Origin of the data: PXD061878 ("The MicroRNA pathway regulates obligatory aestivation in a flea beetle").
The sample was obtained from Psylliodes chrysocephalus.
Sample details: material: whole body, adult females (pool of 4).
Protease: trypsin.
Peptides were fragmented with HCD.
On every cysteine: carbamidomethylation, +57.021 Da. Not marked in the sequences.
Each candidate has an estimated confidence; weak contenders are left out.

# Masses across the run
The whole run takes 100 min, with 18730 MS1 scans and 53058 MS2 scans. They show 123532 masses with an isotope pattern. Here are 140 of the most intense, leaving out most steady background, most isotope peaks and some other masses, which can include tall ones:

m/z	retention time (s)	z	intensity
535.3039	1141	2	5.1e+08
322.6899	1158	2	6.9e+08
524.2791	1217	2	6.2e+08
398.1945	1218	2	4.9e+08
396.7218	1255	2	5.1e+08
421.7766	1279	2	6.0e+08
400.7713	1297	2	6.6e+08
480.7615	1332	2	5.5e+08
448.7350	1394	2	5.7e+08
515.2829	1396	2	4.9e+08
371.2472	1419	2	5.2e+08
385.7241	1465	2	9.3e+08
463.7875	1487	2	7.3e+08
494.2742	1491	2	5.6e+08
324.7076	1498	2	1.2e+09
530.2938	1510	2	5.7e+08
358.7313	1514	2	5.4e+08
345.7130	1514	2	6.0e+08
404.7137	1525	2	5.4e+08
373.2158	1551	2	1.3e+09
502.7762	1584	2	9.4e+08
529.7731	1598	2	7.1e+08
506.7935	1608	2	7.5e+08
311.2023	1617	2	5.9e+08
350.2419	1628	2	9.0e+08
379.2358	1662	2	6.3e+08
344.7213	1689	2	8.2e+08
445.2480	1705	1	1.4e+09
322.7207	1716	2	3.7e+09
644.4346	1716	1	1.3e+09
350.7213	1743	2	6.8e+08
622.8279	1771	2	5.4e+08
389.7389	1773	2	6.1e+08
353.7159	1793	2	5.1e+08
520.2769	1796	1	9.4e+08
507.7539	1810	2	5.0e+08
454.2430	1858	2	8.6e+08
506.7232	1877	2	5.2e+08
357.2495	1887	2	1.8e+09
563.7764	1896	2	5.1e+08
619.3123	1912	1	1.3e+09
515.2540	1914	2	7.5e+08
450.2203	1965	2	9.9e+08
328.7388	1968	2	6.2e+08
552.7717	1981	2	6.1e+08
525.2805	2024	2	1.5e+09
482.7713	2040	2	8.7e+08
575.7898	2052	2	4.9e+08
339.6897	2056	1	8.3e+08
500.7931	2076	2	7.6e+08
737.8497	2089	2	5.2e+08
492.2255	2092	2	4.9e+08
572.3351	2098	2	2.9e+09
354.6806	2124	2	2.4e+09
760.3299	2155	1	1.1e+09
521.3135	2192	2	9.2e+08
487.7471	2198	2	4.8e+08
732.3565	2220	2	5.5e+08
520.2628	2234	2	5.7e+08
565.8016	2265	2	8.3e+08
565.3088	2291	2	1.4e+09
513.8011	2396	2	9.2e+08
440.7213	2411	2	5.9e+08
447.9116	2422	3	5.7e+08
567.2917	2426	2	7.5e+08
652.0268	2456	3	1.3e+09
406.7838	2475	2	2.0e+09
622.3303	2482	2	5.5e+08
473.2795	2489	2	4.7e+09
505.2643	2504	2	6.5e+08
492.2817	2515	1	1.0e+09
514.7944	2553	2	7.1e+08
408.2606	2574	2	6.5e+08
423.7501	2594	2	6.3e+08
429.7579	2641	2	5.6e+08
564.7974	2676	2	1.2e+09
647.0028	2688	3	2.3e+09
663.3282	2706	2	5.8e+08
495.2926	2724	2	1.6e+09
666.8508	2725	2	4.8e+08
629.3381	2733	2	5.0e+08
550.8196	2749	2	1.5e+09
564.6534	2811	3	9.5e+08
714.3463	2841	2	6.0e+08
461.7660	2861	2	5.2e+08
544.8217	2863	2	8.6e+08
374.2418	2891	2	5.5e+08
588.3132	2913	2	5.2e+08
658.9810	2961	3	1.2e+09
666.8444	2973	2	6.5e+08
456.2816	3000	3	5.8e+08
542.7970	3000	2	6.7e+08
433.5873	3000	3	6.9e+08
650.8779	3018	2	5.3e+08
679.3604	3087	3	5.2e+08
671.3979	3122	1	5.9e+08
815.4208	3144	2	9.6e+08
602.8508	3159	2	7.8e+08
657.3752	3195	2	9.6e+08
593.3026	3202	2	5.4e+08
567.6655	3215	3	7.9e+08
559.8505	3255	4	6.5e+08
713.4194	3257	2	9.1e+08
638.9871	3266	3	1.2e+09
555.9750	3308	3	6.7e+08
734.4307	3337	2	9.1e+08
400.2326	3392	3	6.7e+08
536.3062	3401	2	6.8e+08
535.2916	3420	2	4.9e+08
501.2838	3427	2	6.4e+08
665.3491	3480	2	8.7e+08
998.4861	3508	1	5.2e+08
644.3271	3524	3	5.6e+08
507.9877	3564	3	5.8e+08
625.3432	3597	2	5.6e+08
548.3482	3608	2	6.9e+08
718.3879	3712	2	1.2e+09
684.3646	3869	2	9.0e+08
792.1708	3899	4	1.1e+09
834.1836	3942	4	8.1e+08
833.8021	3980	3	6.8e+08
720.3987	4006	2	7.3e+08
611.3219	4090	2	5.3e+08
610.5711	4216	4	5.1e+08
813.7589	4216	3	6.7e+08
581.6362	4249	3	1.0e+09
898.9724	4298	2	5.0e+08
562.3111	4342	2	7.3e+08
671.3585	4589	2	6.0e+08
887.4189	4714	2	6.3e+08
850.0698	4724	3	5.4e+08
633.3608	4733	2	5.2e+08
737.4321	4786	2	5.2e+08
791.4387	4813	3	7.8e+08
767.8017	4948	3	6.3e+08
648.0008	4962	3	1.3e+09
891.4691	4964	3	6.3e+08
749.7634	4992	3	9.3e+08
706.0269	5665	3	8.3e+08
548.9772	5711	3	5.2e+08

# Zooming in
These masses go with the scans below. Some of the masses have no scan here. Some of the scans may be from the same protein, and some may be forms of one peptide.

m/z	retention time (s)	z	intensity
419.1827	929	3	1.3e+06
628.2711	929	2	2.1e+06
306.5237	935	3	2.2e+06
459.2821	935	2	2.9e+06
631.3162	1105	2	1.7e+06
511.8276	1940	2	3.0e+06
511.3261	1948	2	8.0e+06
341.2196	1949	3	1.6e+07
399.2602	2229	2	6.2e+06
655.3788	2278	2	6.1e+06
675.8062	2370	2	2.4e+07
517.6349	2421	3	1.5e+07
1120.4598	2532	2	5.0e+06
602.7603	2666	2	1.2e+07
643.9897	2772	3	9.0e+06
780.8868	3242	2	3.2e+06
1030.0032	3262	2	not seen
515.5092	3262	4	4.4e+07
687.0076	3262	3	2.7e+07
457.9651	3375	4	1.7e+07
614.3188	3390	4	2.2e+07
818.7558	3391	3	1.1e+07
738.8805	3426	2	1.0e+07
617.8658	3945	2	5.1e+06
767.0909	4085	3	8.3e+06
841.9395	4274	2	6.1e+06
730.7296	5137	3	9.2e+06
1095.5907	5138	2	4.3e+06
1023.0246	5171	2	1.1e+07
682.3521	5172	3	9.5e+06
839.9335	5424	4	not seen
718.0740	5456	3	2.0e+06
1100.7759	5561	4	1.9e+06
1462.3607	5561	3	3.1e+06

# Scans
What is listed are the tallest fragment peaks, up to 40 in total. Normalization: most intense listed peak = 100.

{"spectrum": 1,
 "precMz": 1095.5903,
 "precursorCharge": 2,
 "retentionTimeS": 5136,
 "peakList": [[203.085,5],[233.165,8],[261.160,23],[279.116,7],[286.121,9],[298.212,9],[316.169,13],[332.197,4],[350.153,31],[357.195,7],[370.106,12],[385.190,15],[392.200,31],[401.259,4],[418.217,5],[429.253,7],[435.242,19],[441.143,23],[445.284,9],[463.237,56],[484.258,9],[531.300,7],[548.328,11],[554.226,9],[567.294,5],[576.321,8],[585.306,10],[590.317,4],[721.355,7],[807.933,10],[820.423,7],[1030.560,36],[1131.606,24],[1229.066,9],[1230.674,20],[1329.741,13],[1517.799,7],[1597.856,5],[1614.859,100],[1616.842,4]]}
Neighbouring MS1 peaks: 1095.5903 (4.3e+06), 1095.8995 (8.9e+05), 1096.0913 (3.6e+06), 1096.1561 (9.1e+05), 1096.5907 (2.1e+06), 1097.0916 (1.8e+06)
Fragment assignments: 203.085 is int(MA), 233.165 is a2, 261.160 is b2, 279.116 is int(FM), 286.121 is int(PGM), 316.169 is int(MAL), 350.153 is int(FMA), 385.190 is int(PGMV), 392.200 is b3, 435.242 is a4, 463.237 is b4, 484.258 is int(PGMVV), 548.328 is a5, 576.321 is b5, 585.306 is int(PGMVVT), 590.317 is y5, 721.355 is y6, 807.933 is y15++, 820.423 is y7, 1030.560 is y9, 1131.606 is y10, 1230.674 is y11, 1329.741 is y12, 1517.799 is y14, 1614.859 is y15
Candidates, best first:
* IFMALPGMVVTPIVMNSLEK, confident

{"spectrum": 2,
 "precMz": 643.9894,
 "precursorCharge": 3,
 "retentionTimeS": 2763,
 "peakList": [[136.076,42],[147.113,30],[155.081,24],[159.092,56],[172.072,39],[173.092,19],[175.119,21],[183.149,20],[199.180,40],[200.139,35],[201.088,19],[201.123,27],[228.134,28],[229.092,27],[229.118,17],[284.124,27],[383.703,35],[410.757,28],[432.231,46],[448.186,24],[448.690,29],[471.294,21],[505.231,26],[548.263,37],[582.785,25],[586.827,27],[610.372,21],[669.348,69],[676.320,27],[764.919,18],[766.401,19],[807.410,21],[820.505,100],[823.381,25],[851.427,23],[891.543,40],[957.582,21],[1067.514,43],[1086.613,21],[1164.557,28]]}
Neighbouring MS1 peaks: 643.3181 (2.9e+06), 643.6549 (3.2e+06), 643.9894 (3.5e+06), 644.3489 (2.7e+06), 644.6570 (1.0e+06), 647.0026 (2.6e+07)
Fragment assignments: 175.119 is y1, 383.703 is b8++, 432.231 is b9++, 548.263 is y5, 582.785 is y10++, 669.348 is b7, 676.320 is y6, 766.401 is b8, 823.381 is y7, 1067.514 is y9, 1164.557 is y10
Candidates, best first:
* GRPFPGGPPPFFQGGMQR, probable

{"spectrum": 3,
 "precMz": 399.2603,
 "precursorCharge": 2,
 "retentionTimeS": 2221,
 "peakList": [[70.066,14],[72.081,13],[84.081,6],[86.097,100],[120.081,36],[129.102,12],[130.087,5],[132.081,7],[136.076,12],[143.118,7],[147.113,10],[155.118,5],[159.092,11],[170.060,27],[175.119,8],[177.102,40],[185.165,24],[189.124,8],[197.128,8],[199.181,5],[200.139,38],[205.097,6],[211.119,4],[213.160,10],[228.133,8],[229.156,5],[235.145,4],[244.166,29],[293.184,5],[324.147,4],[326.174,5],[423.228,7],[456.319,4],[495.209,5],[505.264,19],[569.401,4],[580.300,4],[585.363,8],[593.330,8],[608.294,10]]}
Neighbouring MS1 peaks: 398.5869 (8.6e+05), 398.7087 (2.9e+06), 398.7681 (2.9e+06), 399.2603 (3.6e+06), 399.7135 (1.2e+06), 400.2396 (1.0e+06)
Fragment assignments: nothing assigned
Candidates, best first: unidentified

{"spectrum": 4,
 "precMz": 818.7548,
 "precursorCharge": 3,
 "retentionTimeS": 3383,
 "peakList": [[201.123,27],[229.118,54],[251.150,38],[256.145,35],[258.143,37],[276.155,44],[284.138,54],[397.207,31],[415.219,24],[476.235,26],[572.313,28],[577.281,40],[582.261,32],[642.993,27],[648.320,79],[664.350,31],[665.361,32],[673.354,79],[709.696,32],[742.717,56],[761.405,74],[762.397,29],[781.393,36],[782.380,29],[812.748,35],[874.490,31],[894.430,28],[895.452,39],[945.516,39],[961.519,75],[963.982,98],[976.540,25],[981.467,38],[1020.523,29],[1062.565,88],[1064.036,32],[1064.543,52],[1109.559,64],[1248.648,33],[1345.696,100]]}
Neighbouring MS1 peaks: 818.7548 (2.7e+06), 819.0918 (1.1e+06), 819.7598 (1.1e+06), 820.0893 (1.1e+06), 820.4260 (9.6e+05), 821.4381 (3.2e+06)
Fragment assignments: 201.123 is a2, 229.118 is b2, 251.150 is int(LH), 256.145 is int(PW-CO), 258.143 is y2-H2O, 276.155 is y2, 284.138 is int(PW), 397.207 is b4-H2O, 415.219 is b4, 476.235 is y4, 577.281 is y5, 648.320 is y6, 664.350 is y12-H2O++, 665.361 is b6, 673.354 is y12++, 709.696 is y19+++, 742.717 is y20+++, 761.405 is y7, 782.380 is b14-NH3++, 812.748 is precursor-H2O+++, 874.490 is y8, 894.430 is b8, 895.452 is y16++, 961.519 is y9, 963.982 is y17++, 981.467 is b9, 1020.523 is y18++, 1062.565 is y10, 1064.036 is y19++, 1064.543 is y19++ isotope, 1109.559 is b10, 1248.648 is y11, 1345.696 is y12
Candidates, best first:
* LDVSLHDNSKPWTSLLATAEEK, confident

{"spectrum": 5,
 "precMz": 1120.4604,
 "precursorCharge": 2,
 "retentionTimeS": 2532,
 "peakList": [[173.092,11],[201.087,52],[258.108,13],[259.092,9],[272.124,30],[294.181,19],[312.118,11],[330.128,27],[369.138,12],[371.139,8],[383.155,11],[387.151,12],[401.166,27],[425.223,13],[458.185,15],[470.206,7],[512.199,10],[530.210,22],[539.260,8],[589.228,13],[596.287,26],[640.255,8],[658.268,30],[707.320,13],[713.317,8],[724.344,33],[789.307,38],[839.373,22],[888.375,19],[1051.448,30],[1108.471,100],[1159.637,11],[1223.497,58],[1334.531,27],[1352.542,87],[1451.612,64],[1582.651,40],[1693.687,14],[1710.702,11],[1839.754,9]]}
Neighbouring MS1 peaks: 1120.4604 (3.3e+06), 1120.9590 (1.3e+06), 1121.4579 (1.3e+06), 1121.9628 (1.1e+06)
Fragment assignments: 173.092 is a2, 201.087 is b2, 258.108 is int(EQ), 259.092 is int(EE), 272.124 is b3, 294.181 is y2, 312.118 is int(EAE-H2O), 330.128 is int(EAE), 369.138 is int(EEQ-H2O), 383.155 is b4-H2O, 387.151 is int(EEQ), 401.166 is b4, 425.223 is y3, 458.185 is int(AEEQ), 512.199 is b5-H2O, 530.210 is b5, 539.260 is y4, 596.287 is y5, 640.255 is b6-H2O, 658.268 is b6, 707.320 is y6-NH3, 724.344 is y6, 789.307 is b7, 839.373 is y7, 888.375 is b8, 1051.448 is y9, 1108.471 is y10, 1223.497 is y11, 1334.531 is y12-H2O, 1352.542 is y12, 1451.612 is y13, 1582.651 is y14, 1693.687 is y15-NH3, 1710.702 is y15, 1839.754 is y16
Candidates, best first:
* AEAEEQMVEDGPDDQGNMFK, confident

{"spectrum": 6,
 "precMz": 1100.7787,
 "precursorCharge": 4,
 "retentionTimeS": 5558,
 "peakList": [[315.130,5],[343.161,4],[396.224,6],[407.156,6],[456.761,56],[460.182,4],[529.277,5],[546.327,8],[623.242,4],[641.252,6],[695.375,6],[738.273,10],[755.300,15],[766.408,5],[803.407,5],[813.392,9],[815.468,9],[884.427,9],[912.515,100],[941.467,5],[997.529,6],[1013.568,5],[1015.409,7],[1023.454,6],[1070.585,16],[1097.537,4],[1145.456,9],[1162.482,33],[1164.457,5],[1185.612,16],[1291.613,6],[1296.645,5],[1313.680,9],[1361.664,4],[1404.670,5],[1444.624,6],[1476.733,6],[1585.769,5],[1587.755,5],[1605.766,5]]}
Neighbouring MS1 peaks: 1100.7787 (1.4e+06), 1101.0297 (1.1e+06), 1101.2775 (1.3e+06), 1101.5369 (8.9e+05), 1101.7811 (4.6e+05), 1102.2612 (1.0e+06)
Fragment assignments: 315.130 is b3, 343.161 is int(NEV), 396.224 is int(PGGAI), 407.156 is int(YNE), 456.761 is y9++, 460.182 is b4-H2O, 546.327 is y5, 623.242 is b5-H2O, 641.252 is b5, 738.273 is b6-NH3, 755.300 is b6, 803.407 is y15++, 815.468 is y8, 912.515 is y9, 1013.568 is y10, 1015.409 is b8, 1070.585 is y11, 1145.456 is b9-NH3, 1162.482 is b9, 1185.612 is y12, 1296.645 is y13-NH3, 1313.680 is y13, 1444.624 is b13, 1476.733 is y14, 1587.755 is y15-H2O, 1605.766 is y15
Candidates, best first:
* EGQYYNPYFPGGAISM[Oxidation]AQALYNEVIEYQDGTPPTASQIAK via the M+2 peak, likely
* EGQYYNPYFPGGAISM[Oxidation]AQALYN[Deamidated]EVIEYQDGTPPTASQIAK via the M+1 peak, unlikely

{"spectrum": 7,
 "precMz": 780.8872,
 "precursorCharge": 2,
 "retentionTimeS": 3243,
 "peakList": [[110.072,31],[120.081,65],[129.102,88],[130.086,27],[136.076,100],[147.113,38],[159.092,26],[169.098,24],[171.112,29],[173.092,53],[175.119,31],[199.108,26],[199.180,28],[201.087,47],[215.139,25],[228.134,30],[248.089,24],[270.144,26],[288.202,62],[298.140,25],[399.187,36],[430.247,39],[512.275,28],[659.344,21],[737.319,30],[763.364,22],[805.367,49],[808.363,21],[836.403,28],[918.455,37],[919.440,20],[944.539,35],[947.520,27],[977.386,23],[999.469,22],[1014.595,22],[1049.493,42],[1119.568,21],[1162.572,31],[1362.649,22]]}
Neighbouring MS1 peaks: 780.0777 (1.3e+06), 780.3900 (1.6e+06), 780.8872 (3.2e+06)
Fragment assignments: 129.102 is y1-H2O, 130.086 is y1-NH3, 147.113 is y1, 159.092 is imm W, 171.112 is a2, 199.108 is b2, 270.144 is b3, 298.140 is int(PAE), 399.187 is b4, 430.247 is y3, 512.275 is b5, 805.367 is y6, 918.455 is y7, 1049.493 is y8, 1162.572 is y9, 1362.649 is y11
Candidates, best first:
* TPAELMLSQCPWK, probable

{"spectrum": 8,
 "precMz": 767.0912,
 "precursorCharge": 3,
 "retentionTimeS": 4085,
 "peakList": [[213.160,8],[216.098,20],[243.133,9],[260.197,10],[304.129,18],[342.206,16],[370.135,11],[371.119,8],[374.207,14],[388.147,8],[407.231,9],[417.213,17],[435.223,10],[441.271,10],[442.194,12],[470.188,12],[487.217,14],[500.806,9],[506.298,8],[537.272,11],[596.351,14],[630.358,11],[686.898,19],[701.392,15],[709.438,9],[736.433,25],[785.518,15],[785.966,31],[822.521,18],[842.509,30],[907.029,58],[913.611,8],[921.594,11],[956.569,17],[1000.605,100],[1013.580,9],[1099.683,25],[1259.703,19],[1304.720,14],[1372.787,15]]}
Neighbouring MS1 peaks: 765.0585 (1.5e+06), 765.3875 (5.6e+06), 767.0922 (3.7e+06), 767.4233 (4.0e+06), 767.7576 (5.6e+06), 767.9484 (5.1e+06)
Fragment assignments: 213.160 is int(LV), 216.098 is int(TN), 243.133 is int(EL), 260.197 is y2, 342.206 is int(VEL), 370.135 is b4-H2O, 371.119 is b4-NH3, 388.147 is b4, 441.271 is int(VELV), 470.188 is b5-NH3, 487.217 is b5, 630.358 is y11++, 686.898 is y12++, 736.433 is y13++, 785.518 is y7, 785.966 is y14++, 842.509 is y15++, 907.029 is y16++, 913.611 is y8, 956.569 is y17++, 1013.580 is y18++, 1099.683 is y10, 1259.703 is y11, 1372.787 is y12
Candidates, best first:
* GDTNVELVVLCADKPTLTLLK, confident

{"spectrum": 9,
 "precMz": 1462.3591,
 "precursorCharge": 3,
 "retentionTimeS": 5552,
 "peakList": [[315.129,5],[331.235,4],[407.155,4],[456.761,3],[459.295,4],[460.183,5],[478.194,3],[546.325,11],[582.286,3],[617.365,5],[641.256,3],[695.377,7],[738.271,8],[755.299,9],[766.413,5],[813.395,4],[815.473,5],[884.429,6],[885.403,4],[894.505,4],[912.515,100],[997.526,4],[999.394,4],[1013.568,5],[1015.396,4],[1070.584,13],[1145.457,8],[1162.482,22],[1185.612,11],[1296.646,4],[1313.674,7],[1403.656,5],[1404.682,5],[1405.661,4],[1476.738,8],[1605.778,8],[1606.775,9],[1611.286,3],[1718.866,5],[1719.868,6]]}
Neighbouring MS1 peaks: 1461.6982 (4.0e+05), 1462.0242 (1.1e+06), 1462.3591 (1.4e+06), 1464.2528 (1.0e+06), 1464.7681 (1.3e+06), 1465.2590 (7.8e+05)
Fragment assignments: 315.129 is b3, 331.235 is y3, 407.155 is int(YNE), 456.761 is y9++, 459.295 is y4, 460.183 is b4-H2O, 478.194 is b4, 546.325 is y5, 582.286 is int(PPTASQ), 617.365 is y6, 641.256 is b5, 738.271 is b6-NH3, 755.299 is b6, 815.473 is y8, 894.505 is y9-H2O, 912.515 is y9, 1013.568 is y10, 1070.584 is y11, 1145.457 is b9-NH3, 1162.482 is b9, 1185.612 is y12, 1296.646 is y13-NH3, 1313.674 is y13, 1404.682 is y26-NH3++, 1476.738 is y14, 1605.778 is y15, 1606.775 is y15 isotope, 1718.866 is y16, 1719.868 is y16 isotope
Candidates, best first:
* EGQYYNPYFPGGAISMAQALYNEVIEYQDGTPPTASQIAK via the M+3 peak, possible
* EGQYYNPYFPGGAISMAQALYN[Deamidated]EVIEYQDGTPPTASQIAK via the M+2 peak, possible
* EGQYYNPYFPGGAISMAQ[Deamidated]ALYNEVIEYQDGTPPTASQIAK via the M+2 peak, unlikely

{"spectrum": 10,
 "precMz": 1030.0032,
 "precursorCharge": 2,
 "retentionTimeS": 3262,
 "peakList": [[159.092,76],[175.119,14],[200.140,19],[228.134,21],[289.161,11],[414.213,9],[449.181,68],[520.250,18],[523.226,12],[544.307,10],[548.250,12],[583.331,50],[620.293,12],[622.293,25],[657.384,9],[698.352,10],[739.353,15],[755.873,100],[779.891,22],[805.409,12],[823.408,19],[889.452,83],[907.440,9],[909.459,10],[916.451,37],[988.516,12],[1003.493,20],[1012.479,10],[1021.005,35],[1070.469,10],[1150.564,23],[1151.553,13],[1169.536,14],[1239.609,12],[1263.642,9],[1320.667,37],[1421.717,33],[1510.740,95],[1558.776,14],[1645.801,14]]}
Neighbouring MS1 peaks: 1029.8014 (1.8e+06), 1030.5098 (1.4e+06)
Fragment assignments: 159.092 is imm W, 175.119 is y1, 200.140 is a2, 228.134 is b2, 414.213 is b3, 520.250 is b9-NH3++, 583.331 is y5, 620.293 is b5-H2O, 698.352 is y6, 739.353 is b6, 779.891 is y14++, 823.408 is y15++, 907.440 is y16-H2O++, 909.459 is b8, 1003.493 is y9, 1021.005 is precursor-H2O++, 1150.564 is y10, 1263.642 is y11, 1320.667 is y12, 1421.717 is y13, 1558.776 is y14, 1645.801 is y15
Candidates, best first:
* NIWSHTGLFSAFDHASIR, probable

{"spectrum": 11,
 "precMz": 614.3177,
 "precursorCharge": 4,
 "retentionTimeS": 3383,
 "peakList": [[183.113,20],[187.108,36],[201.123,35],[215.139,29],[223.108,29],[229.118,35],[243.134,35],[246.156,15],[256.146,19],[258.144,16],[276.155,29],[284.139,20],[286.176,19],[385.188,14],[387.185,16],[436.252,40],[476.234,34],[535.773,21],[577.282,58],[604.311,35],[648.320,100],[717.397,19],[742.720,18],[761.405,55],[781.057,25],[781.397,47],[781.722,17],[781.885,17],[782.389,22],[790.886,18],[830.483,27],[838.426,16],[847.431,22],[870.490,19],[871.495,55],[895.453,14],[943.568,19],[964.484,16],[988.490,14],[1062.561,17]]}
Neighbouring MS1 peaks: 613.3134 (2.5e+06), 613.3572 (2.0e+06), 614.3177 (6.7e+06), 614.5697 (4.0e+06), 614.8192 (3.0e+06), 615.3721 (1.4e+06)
Same neutral mass as scan 4, in a different charge state and at about the same time. Shared peaks include scan 4's y2, y4, y5, y6, y7, y10, y16++ and y20+++.
Fragment assignments: 187.108 is int(VS), 201.123 is a2, 229.118 is b2, 256.146 is int(PW-CO), 258.144 is y2-H2O, 276.155 is y2, 284.139 is int(PW), 286.176 is int(LAT), 385.188 is int(PWT), 387.185 is y3-H2O, 476.234 is y4, 577.282 is y5, 648.320 is y6, 742.720 is y20+++, 761.405 is y7, 781.057 is y21+++, 781.397 is y21+++ isotope, 781.885 is b14-H2O++, 782.389 is b14-H2O++ isotope, 790.886 is b14++, 838.426 is b15-H2O++, 847.431 is b15++, 895.453 is y16++, 1062.561 is y10
Candidates, best first:
* LDVSLHDNSKPWTSLLATAEEK, probable

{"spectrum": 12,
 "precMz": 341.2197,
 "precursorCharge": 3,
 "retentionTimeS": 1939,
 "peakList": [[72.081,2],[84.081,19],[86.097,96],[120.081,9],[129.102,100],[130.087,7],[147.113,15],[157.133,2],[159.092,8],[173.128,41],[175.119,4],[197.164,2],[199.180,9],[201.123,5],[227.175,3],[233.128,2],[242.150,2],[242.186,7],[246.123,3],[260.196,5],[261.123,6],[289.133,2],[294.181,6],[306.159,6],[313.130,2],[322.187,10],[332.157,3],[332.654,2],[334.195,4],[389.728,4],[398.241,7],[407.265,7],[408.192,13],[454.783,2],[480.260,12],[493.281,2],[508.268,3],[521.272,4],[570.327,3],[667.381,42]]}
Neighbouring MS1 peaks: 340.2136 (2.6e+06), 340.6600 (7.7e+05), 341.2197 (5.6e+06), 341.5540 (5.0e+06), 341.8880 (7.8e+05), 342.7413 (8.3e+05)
Fragment assignments: 84.081 is imm K-NH3, 86.097 is imm L/I, 120.081 is imm F, 129.102 is y1-H2O, 130.087 is y1-NH3, 147.113 is y1, 199.180 is a2, 227.175 is b2, 233.128 is int(PY-CO), 242.186 is y2-H2O, 260.196 is y2, 261.123 is int(PY), 334.195 is y5++, 389.728 is y6-NH3++, 398.241 is y6++, 407.265 is y3, 408.192 is int(PYF), 454.783 is y7++, 521.272 is int(PYFL), 570.327 is y4, 667.381 is y5
Candidates, best first:
* IIKPYFLK, confident

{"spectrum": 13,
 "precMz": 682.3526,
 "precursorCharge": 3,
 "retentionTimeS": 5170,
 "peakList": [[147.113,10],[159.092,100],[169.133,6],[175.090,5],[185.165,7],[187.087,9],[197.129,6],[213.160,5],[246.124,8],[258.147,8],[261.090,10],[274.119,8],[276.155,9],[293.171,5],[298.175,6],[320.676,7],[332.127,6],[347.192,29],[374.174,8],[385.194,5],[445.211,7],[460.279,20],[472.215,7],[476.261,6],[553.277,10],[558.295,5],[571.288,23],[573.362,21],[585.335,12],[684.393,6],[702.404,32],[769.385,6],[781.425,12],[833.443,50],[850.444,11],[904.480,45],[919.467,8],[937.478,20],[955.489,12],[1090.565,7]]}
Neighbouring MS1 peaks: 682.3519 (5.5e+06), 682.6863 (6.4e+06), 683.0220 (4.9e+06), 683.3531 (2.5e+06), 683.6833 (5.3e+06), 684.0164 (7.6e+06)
Fragment assignments: 147.113 is y1, 159.092 is imm W, 169.133 is a2, 197.129 is b2, 246.124 is int(WS-CO), 258.147 is y2-H2O, 261.090 is int(ME), 274.119 is int(WS), 276.155 is y2, 298.175 is b3, 332.127 is int(AME), 347.192 is y3, 374.174 is int(MEL), 445.211 is int(AMEL), 460.279 is y4, 553.277 is b5-H2O, 571.288 is b5, 573.362 is y5, 684.393 is y6-H2O, 702.404 is y6, 781.425 is b7, 833.443 is y7, 850.444 is b8-H2O, 904.480 is y8, 937.478 is b9-H2O, 955.489 is b9, 1090.565 is y9
Candidates, best first:
* VPTWSPLSSWAMELLAEK, confident

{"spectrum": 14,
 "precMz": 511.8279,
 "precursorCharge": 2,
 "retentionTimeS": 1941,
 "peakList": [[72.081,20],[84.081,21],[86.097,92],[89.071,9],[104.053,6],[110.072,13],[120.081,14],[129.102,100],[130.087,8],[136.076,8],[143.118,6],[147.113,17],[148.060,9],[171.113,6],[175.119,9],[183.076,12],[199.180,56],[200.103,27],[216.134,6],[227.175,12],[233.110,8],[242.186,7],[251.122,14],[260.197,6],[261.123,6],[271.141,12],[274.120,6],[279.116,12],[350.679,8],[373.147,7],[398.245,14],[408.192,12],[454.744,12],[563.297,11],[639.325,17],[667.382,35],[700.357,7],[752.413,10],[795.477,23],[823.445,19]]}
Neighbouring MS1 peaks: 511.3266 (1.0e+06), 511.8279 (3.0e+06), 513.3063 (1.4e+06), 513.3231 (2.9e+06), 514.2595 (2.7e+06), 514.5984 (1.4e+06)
Fragment assignments: 84.081 is imm K-NH3, 86.097 is imm L/I, 120.081 is imm F, 129.102 is y1-H2O, 130.087 is y1-NH3, 136.076 is imm Y, 147.113 is y1, 199.180 is a2, 227.175 is b2, 242.186 is y2-H2O, 260.197 is y2, 261.123 is int(PY), 398.245 is y6++, 408.192 is int(PYF), 667.382 is y5, 795.477 is y6
Candidates, best first:
* IIKPYFLK via the M+1 peak, probable

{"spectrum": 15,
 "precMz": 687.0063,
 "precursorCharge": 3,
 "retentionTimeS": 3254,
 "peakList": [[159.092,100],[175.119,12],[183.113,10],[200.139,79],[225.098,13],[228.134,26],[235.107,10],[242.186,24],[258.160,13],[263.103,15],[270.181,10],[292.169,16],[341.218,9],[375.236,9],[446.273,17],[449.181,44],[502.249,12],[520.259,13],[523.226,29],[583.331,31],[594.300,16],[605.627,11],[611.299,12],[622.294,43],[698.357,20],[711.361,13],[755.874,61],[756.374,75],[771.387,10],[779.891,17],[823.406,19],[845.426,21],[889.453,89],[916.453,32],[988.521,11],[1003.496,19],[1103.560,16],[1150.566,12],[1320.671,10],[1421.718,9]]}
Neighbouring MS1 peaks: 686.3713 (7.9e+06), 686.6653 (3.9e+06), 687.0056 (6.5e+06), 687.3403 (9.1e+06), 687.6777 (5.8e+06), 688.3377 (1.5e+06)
The same neutral mass as scan 10, in a different charge state and at about the same time. Recurring here: that scan's y5, y6, y9, y10, y12, y13, y14++ and y15++.
Fragment assignments: 159.092 is imm W, 175.119 is y1, 200.139 is a2, 225.098 is int(SH), 228.134 is b2, 235.107 is int(FS), 263.103 is int(FD), 292.169 is y5++, 375.236 is y3, 446.273 is y4, 502.249 is y9++, 520.259 is b9-NH3++, 583.331 is y5, 611.299 is y16+++, 698.357 is y6, 711.361 is y13++, 779.891 is y14++, 823.406 is y15++, 845.426 is y7, 1003.496 is y9, 1150.566 is y10, 1320.671 is y12, 1421.718 is y13
Candidates, best first:
* NIWSHTGLFSAFDHASIR, probable

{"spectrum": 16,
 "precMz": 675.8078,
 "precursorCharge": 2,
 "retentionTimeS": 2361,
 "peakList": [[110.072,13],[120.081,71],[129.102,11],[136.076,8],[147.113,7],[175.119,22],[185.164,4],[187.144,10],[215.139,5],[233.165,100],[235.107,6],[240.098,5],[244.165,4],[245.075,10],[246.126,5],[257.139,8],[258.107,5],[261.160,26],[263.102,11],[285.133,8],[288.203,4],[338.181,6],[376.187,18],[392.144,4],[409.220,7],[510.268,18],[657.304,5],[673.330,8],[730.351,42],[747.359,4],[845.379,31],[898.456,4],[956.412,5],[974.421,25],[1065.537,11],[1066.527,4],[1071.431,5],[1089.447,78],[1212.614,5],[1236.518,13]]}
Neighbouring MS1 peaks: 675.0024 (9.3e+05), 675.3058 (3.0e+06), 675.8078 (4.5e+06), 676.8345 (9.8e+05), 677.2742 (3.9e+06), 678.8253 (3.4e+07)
Fragment assignments: nothing assigned
Candidates, best first: no peptide assigned

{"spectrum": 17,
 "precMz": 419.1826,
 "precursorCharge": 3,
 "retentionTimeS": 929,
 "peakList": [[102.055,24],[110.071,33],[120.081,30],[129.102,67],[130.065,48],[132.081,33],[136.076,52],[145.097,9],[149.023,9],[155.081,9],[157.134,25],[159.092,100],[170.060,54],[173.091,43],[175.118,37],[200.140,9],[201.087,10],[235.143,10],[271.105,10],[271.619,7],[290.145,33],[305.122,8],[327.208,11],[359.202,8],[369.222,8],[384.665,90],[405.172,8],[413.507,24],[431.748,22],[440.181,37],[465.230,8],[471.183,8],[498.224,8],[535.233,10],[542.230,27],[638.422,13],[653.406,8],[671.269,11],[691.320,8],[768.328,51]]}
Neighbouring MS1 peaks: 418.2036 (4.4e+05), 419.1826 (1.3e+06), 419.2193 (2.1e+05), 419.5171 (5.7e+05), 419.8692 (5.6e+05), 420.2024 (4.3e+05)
Fragment assignments: 102.055 is imm E, 110.071 is imm H, 145.097 is int(TA-CO), 155.081 is int(TA-H2O), 159.092 is imm W, 173.091 is int(TA), 175.118 is y1, 201.087 is int(AE), 271.619 is y4++, 290.145 is y2, 384.665 is y6++, 405.172 is y3, 413.507 is precursor-NH3+++, 440.181 is y7-H2O++, 535.233 is y9++, 542.230 is y4, 671.269 is y5, 768.328 is y6
Candidates, best first:
* WTAEPEHDDR, confident

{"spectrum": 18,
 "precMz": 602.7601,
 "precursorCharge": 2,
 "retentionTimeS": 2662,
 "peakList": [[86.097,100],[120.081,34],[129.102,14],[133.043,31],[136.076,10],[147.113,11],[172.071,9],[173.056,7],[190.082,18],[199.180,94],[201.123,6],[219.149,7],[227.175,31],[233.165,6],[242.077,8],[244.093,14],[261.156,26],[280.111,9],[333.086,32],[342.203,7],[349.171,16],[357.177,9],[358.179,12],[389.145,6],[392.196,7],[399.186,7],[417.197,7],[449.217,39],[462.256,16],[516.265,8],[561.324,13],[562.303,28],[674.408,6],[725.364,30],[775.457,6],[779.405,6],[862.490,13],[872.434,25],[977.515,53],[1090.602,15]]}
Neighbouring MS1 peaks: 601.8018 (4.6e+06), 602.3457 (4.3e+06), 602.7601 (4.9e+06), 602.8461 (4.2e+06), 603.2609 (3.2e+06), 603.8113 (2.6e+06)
Fragment assignments: 86.097 is imm L/I, 120.081 is imm F, 129.102 is y1-H2O, 133.043 is imm C(cam), 136.076 is imm Y, 147.113 is y1, 173.056 is b2, 261.156 is y3, 333.086 is b3, 392.196 is y4, 449.217 is y5, 562.303 is y6, 725.364 is y7, 872.434 is y8
Candidates, best first:
* DGCFYIGMGGK, confident

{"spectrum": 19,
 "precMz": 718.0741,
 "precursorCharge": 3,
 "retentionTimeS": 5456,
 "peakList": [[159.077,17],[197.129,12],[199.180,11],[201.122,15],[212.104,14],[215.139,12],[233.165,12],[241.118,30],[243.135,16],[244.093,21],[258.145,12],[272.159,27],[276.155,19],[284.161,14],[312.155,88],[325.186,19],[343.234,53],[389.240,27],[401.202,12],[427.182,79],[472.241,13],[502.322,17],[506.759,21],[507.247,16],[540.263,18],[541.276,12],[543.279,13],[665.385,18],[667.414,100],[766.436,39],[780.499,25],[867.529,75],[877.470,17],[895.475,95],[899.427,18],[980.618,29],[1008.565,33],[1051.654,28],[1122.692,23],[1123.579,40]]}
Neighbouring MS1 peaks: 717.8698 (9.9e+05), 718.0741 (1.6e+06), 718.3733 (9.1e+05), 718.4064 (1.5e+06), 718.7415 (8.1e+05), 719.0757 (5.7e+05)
Fragment assignments: 159.077 is b2, 272.159 is b3, 325.186 is int(LPN), 343.234 is y3, 401.202 is b4, 472.241 is b5, 543.279 is b6, 665.385 is y20+++, 667.414 is y6, 780.499 is y7, 867.529 is y8, 899.427 is b10-H2O, 980.618 is y9, 1051.654 is y10, 1122.692 is y11
Candidates, best first:
* SALEAAMAATLAAISLPNLPVK, confident

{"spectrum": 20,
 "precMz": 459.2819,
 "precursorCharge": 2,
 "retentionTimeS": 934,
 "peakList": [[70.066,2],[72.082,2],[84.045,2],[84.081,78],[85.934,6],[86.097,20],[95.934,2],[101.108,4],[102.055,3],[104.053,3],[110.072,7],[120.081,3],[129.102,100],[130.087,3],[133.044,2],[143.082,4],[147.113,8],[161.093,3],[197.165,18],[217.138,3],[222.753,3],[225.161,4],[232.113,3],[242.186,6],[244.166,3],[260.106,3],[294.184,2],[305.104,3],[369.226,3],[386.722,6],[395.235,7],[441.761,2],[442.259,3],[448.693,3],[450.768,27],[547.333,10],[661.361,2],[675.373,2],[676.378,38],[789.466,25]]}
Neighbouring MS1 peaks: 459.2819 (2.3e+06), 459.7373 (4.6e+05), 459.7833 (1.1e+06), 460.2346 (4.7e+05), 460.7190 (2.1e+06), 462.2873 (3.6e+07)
Fragment assignments: 70.066 is imm P, 84.045 is imm E-H2O, 84.081 is imm K-NH3, 86.097 is imm L/I, 101.108 is a1, 102.055 is imm E, 120.081 is imm F, 129.102 is y1-H2O, 130.087 is y1-NH3, 147.113 is y1, 225.161 is b2-NH3, 242.186 is b2, 244.166 is y2, 386.722 is y6-NH3++, 395.235 is y6++, 450.768 is precursor-NH3++, 547.333 is y4, 676.378 is y5, 789.466 is y6
Candidates, best first:
* KIEFRPK, probable

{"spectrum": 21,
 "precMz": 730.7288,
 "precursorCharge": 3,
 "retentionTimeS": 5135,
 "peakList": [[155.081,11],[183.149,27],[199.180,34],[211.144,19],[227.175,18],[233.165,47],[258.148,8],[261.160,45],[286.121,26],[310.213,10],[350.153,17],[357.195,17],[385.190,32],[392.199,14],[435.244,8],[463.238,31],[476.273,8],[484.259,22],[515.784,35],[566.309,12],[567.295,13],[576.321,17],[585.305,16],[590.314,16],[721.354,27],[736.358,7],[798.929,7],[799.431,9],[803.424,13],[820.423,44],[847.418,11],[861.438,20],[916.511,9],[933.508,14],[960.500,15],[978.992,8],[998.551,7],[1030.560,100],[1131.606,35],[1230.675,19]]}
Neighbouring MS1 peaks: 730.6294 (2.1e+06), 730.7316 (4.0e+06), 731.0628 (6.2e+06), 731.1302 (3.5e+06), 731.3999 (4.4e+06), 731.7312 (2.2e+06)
The same neutral mass as scan 1, in a different charge state and at about the same time. Recurring here: scan 1's b4, b5, y5, y6, y7, y9, y10 and y11.
Fragment assignments: 155.081 is int(PG), 183.149 is int(LP-CO), 211.144 is int(LP), 233.165 is a2, 258.148 is y2-H2O, 261.160 is b2, 286.121 is int(PGM), 310.213 is int(PIV), 350.153 is int(FMA), 385.190 is int(PGMV), 392.199 is b3, 435.244 is a4, 463.238 is b4, 476.273 is y4, 484.259 is int(PGMVV), 515.784 is y9++, 566.309 is y10++, 576.321 is b5, 585.305 is int(PGMVVT), 590.314 is y5, 721.354 is y6, 798.929 is y15-H2O++, 799.431 is y15-H2O++ isotope, 820.423 is y7, 861.438 is b8, 933.508 is y8, 960.500 is b9, 1030.560 is y9, 1131.606 is y10, 1230.675 is y11
Candidates, best first:
* IFMALPGMVVTPIVMNSLEK, confident

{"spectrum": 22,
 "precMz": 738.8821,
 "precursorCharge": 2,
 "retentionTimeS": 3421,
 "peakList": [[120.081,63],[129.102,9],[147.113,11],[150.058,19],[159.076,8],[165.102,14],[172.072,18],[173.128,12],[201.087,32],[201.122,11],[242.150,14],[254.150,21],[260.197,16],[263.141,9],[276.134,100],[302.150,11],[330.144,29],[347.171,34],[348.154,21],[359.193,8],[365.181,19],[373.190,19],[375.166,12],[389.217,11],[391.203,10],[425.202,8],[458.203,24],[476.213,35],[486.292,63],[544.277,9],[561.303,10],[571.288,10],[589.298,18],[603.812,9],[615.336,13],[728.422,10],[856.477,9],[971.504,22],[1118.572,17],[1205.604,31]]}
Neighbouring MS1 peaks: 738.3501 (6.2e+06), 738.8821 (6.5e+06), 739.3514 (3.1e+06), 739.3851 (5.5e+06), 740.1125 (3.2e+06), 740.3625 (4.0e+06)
Fragment assignments: 120.081 is imm F, 129.102 is y1-H2O, 147.113 is y1, 159.076 is b2, 254.150 is b3-H2O, 260.197 is y2, 359.193 is b4, 486.292 is y4, 615.336 is y5, 728.422 is y6, 856.477 is y7, 971.504 is y8, 1118.572 is y9, 1205.604 is y10
Candidates, best first:
* ASISFDQLEPELK, confident

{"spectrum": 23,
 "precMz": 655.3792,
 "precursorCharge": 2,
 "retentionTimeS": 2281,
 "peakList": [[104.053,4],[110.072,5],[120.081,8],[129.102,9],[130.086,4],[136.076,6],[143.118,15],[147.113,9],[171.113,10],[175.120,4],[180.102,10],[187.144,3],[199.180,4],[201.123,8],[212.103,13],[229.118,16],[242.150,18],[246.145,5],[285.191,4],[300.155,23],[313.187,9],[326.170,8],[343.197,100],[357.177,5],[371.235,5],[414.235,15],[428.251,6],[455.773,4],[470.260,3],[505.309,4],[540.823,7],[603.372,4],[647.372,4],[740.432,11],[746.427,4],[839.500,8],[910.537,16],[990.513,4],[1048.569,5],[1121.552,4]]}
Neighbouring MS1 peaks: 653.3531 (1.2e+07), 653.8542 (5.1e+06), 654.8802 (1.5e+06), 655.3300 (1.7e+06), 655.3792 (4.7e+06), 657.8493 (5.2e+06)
Fragment assignments: nothing assigned
Candidates, best first: unknown

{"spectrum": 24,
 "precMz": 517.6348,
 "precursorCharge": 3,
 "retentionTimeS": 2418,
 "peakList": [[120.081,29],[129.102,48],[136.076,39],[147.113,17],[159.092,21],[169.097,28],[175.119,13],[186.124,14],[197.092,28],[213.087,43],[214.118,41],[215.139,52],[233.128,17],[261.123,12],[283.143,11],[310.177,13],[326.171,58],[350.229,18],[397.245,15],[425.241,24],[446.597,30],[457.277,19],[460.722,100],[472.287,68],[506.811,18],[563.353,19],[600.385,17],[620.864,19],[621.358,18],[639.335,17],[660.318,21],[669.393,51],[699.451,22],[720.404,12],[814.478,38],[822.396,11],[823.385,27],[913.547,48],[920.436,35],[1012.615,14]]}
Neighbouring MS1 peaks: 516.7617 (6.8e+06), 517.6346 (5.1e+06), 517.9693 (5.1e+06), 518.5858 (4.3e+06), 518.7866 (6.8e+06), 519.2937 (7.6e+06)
Fragment assignments: 175.119 is y1, 186.124 is a2, 197.092 is b2-NH3, 213.087 is int(PD), 214.118 is b2, 326.171 is int(PDL), 350.229 is y6++, 425.241 is int(PDLV), 446.597 is y12+++, 457.277 is y8++, 472.287 is y4, 506.811 is y9++, 563.353 is y10++, 600.385 is y5, 620.864 is y11++, 639.335 is int(PDLVVD), 669.393 is y12++, 699.451 is y6, 814.478 is y7, 913.547 is y8, 1012.615 is y9
Candidates, best first:
* VNPDLVVDVKPSLR, confident

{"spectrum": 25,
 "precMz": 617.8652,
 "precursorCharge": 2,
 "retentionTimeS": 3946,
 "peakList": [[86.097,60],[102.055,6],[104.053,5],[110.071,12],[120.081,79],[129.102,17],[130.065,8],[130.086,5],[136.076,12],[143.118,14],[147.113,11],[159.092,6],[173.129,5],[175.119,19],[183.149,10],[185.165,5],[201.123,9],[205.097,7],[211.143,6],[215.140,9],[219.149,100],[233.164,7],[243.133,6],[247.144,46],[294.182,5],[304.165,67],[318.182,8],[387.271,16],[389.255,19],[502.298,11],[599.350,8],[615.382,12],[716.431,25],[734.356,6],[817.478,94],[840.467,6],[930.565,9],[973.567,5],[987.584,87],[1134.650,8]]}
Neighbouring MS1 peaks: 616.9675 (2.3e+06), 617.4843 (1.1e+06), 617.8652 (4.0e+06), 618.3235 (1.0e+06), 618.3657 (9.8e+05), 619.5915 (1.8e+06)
Fragment assignments: 86.097 is imm L/I, 120.081 is imm F, 175.119 is y1, 205.097 is int(FG), 215.140 is int(IT), 219.149 is a2, 247.144 is b2, 304.165 is b3, 318.182 is int(FGI), 387.271 is y3, 502.298 is y4, 615.382 is y5, 716.431 is y6, 817.478 is y7, 930.565 is y8, 987.584 is y9, 1134.650 is y10
Candidates, best first:
* VFGITTLDIVR via the M+1 peak, probable

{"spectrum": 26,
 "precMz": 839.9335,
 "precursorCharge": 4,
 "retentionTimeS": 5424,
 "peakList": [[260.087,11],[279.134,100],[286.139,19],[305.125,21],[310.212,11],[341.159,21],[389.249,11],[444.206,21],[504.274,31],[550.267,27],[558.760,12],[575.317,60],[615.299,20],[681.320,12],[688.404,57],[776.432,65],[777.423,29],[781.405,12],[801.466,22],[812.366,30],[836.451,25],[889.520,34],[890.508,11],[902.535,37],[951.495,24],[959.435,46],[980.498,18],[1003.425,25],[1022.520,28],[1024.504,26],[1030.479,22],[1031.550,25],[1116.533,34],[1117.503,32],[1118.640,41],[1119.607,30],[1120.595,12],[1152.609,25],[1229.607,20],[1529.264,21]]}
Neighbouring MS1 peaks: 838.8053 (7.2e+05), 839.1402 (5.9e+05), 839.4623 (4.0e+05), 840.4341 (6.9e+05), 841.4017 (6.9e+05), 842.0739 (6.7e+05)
Fragment assignments: 260.087 is b3, 286.139 is int(GDL), 444.206 is b5, 776.432 is y7, 889.520 is y8, 1003.425 is b10, 1116.533 is b11, 1118.640 is y11, 1229.607 is b12
Candidates, best first:
* SGDLAQSDTQILTSYISATGGAVGTALGLNMLTK via the M+2 peak, possible

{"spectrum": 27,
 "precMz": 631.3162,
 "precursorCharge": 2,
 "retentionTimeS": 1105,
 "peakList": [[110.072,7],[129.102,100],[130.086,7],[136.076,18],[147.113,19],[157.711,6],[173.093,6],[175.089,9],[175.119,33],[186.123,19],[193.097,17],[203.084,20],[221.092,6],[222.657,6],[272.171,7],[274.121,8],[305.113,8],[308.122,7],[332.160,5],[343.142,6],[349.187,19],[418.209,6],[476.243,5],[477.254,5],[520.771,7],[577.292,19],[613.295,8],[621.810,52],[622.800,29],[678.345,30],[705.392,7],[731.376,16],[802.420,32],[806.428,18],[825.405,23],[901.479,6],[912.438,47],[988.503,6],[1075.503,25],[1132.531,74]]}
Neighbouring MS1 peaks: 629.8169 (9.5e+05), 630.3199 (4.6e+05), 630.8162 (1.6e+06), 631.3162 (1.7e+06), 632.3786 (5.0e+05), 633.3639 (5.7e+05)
Fragment assignments: 175.089 is a2, 175.119 is y1, 203.084 is b2, 274.121 is b3, 343.142 is b4-H2O, 622.800 is precursor-NH3++, 731.376 is b8, 802.420 is y7, 901.479 is y8, 988.503 is y9
Candidates, best first:
* MAASVAVTNQNR, probable

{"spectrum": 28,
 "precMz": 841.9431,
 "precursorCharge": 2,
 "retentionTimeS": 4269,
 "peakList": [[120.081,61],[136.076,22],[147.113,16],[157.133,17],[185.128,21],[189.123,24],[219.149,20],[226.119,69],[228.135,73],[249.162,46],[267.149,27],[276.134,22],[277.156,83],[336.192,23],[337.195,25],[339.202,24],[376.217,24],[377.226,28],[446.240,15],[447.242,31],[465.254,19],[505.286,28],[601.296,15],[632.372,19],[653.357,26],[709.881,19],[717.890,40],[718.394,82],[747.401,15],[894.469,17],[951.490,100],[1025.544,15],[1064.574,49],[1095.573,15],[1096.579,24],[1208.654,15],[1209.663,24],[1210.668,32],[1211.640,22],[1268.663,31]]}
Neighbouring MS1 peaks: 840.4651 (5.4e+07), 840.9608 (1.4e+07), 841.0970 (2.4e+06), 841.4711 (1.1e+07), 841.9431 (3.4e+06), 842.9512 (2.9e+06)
Fragment assignments: 120.081 is imm F, 157.133 is a2, 185.128 is b2, 601.296 is b6-H2O, 632.372 is y6, 747.401 is y7, 894.469 is y8, 951.490 is y9, 1064.574 is y10, 1211.640 is y11, 1268.663 is y12
Candidates, best first:
* ALTEGFLGFDATIATR, confident

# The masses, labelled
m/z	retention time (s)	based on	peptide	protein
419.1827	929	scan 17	WTAEPEHDDR	Cytochrome c1, heme protein, mitochondrial (A0A9P0D3K0)
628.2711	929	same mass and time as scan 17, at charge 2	WTAEPEHDDR	Cytochrome c1, heme protein, mitochondrial (A0A9P0D3K0)
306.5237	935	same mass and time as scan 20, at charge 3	KIEFRPK	Cytochrome c1, heme protein, mitochondrial (A0A9P0D3K0)
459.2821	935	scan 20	KIEFRPK	Cytochrome c1, heme protein, mitochondrial (A0A9P0D3K0)
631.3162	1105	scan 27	MAASVAVTNQNR	Zinc finger RNA-binding protein (A0A9P0CW81)
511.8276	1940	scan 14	IIKPYFLK via the M+1 peak	Receptor expression-enhancing protein (A0A9P0CWZ5)
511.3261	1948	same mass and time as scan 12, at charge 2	IIKPYFLK	Receptor expression-enhancing protein (A0A9P0CWZ5)
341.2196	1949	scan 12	IIKPYFLK	Receptor expression-enhancing protein (A0A9P0CWZ5)
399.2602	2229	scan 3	not assigned	-
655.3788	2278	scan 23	not assigned	-
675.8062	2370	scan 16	not assigned	-
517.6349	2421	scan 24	VNPDLVVDVKPSLR	Zinc finger RNA-binding protein (A0A9P0CW81)
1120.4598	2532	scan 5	AEAEEQMVEDGPDDQGNMFK	Cytochrome c1, heme protein, mitochondrial (A0A9P0D3K0)
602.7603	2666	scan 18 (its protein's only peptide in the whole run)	DGCFYIGMGGK	Thioredoxin domain-containing protein (A0A9P0DB43) (rests on one peptide)
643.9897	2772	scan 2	GRPFPGGPPPFFQGGMQR	Zinc finger RNA-binding protein (A0A9P0CW81)
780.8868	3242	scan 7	TPAELMLSQCPWK	Pre-mRNA-processing factor 40 homolog A (A0A9P0DA59)
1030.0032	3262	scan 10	NIWSHTGLFSAFDHASIR	Cytochrome c1, heme protein, mitochondrial (A0A9P0D3K0)
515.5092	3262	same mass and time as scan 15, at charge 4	NIWSHTGLFSAFDHASIR	Cytochrome c1, heme protein, mitochondrial (A0A9P0D3K0)
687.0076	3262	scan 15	NIWSHTGLFSAFDHASIR	Cytochrome c1, heme protein, mitochondrial (A0A9P0D3K0)
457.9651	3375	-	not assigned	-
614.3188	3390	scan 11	LDVSLHDNSKPWTSLLATAEEK	Receptor expression-enhancing protein (A0A9P0CWZ5)
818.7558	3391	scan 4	LDVSLHDNSKPWTSLLATAEEK	Receptor expression-enhancing protein (A0A9P0CWZ5)
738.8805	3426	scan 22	ASISFDQLEPELK	Sidoreflexin (A0A9P0CI27)
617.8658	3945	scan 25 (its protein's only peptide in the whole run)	VFGITTLDIVR via the M+1 peak	Malate dehydrogenase, mitochondrial (A0A9P0D411) (rests on one peptide)
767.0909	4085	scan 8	GDTNVELVVLCADKPTLTLLK	Zinc finger RNA-binding protein (A0A9P0CW81)
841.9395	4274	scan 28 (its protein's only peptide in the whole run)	ALTEGFLGFDATIATR	PPM-type phosphatase domain-containing protein (A0A9P0CQX6) (rests on one peptide)
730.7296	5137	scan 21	IFMALPGMVVTPIVMNSLEK	Sidoreflexin (A0A9P0CI27)
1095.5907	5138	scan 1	IFMALPGMVVTPIVMNSLEK	Sidoreflexin (A0A9P0CI27)
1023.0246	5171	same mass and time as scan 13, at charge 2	VPTWSPLSSWAMELLAEK	Zinc finger RNA-binding protein (A0A9P0CW81)
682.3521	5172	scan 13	VPTWSPLSSWAMELLAEK	Zinc finger RNA-binding protein (A0A9P0CW81)
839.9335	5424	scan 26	SGDLAQSDTQILTSYISATGGAVGTALGLNMLTK via the M+2 peak (uncertain)	Sidoreflexin (A0A9P0CI27), if the peptide is right
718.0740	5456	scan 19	SALEAAMAATLAAISLPNLPVK	Pre-mRNA-processing factor 40 homolog A (A0A9P0DA59)
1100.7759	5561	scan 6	EGQYYNPYFPGGAISM[Oxidation]AQALYNEVIEYQDGTPPTASQIAK via the M+2 peak (uncertain)	Cytochrome c1, heme protein, mitochondrial (A0A9P0D3K0)
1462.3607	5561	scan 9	EGQYYNPYFPGGAISMAQALYNEVIEYQDGTPPTASQIAK via the M+3 peak (uncertain)	Cytochrome c1, heme protein, mitochondrial (A0A9P0D3K0)

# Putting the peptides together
- Scans 1, 21 and 22: 2 peptides of Sidoreflexin (PSYICH_LOCUS658, A0A9P0CI27). These scans cover residues 236-255 and 293-305 of its 325 residues. Scan 26 may belong here too.
- Scans 2, 8, 13, 24 and 27: 5 peptides of Zinc finger RNA-binding protein (PSYICH_LOCUS7989, A0A9P0CW81). These scans cover residues 184-195, 342-355, 412-429, 534-554 and 660-677 of its 801 residues.
- Scans 4, 11, 12 and 14: 2 peptides of Receptor expression-enhancing protein (PSYICH_LOCUS10607, A0A9P0CWZ5). These scans cover residues 53-74 and 185-192 of its 216 residues.
- Scans 5, 6, 9, 10, 15, 17 and 20: 5 peptides of Cytochrome c1, heme protein, mitochondrial (PSYICH_LOCUS10182, A0A9P0D3K0). These scans cover residues 75-92, 128-147, 210-249, 257-266 and 299-305 of its 306 residues.
- Scans 7 and 19: 2 peptides of Pre-mRNA-processing factor 40 homolog A (PSYICH_LOCUS11994, A0A9P0DA59). These scans cover residues 95-107 and 192-213 of its 758 residues.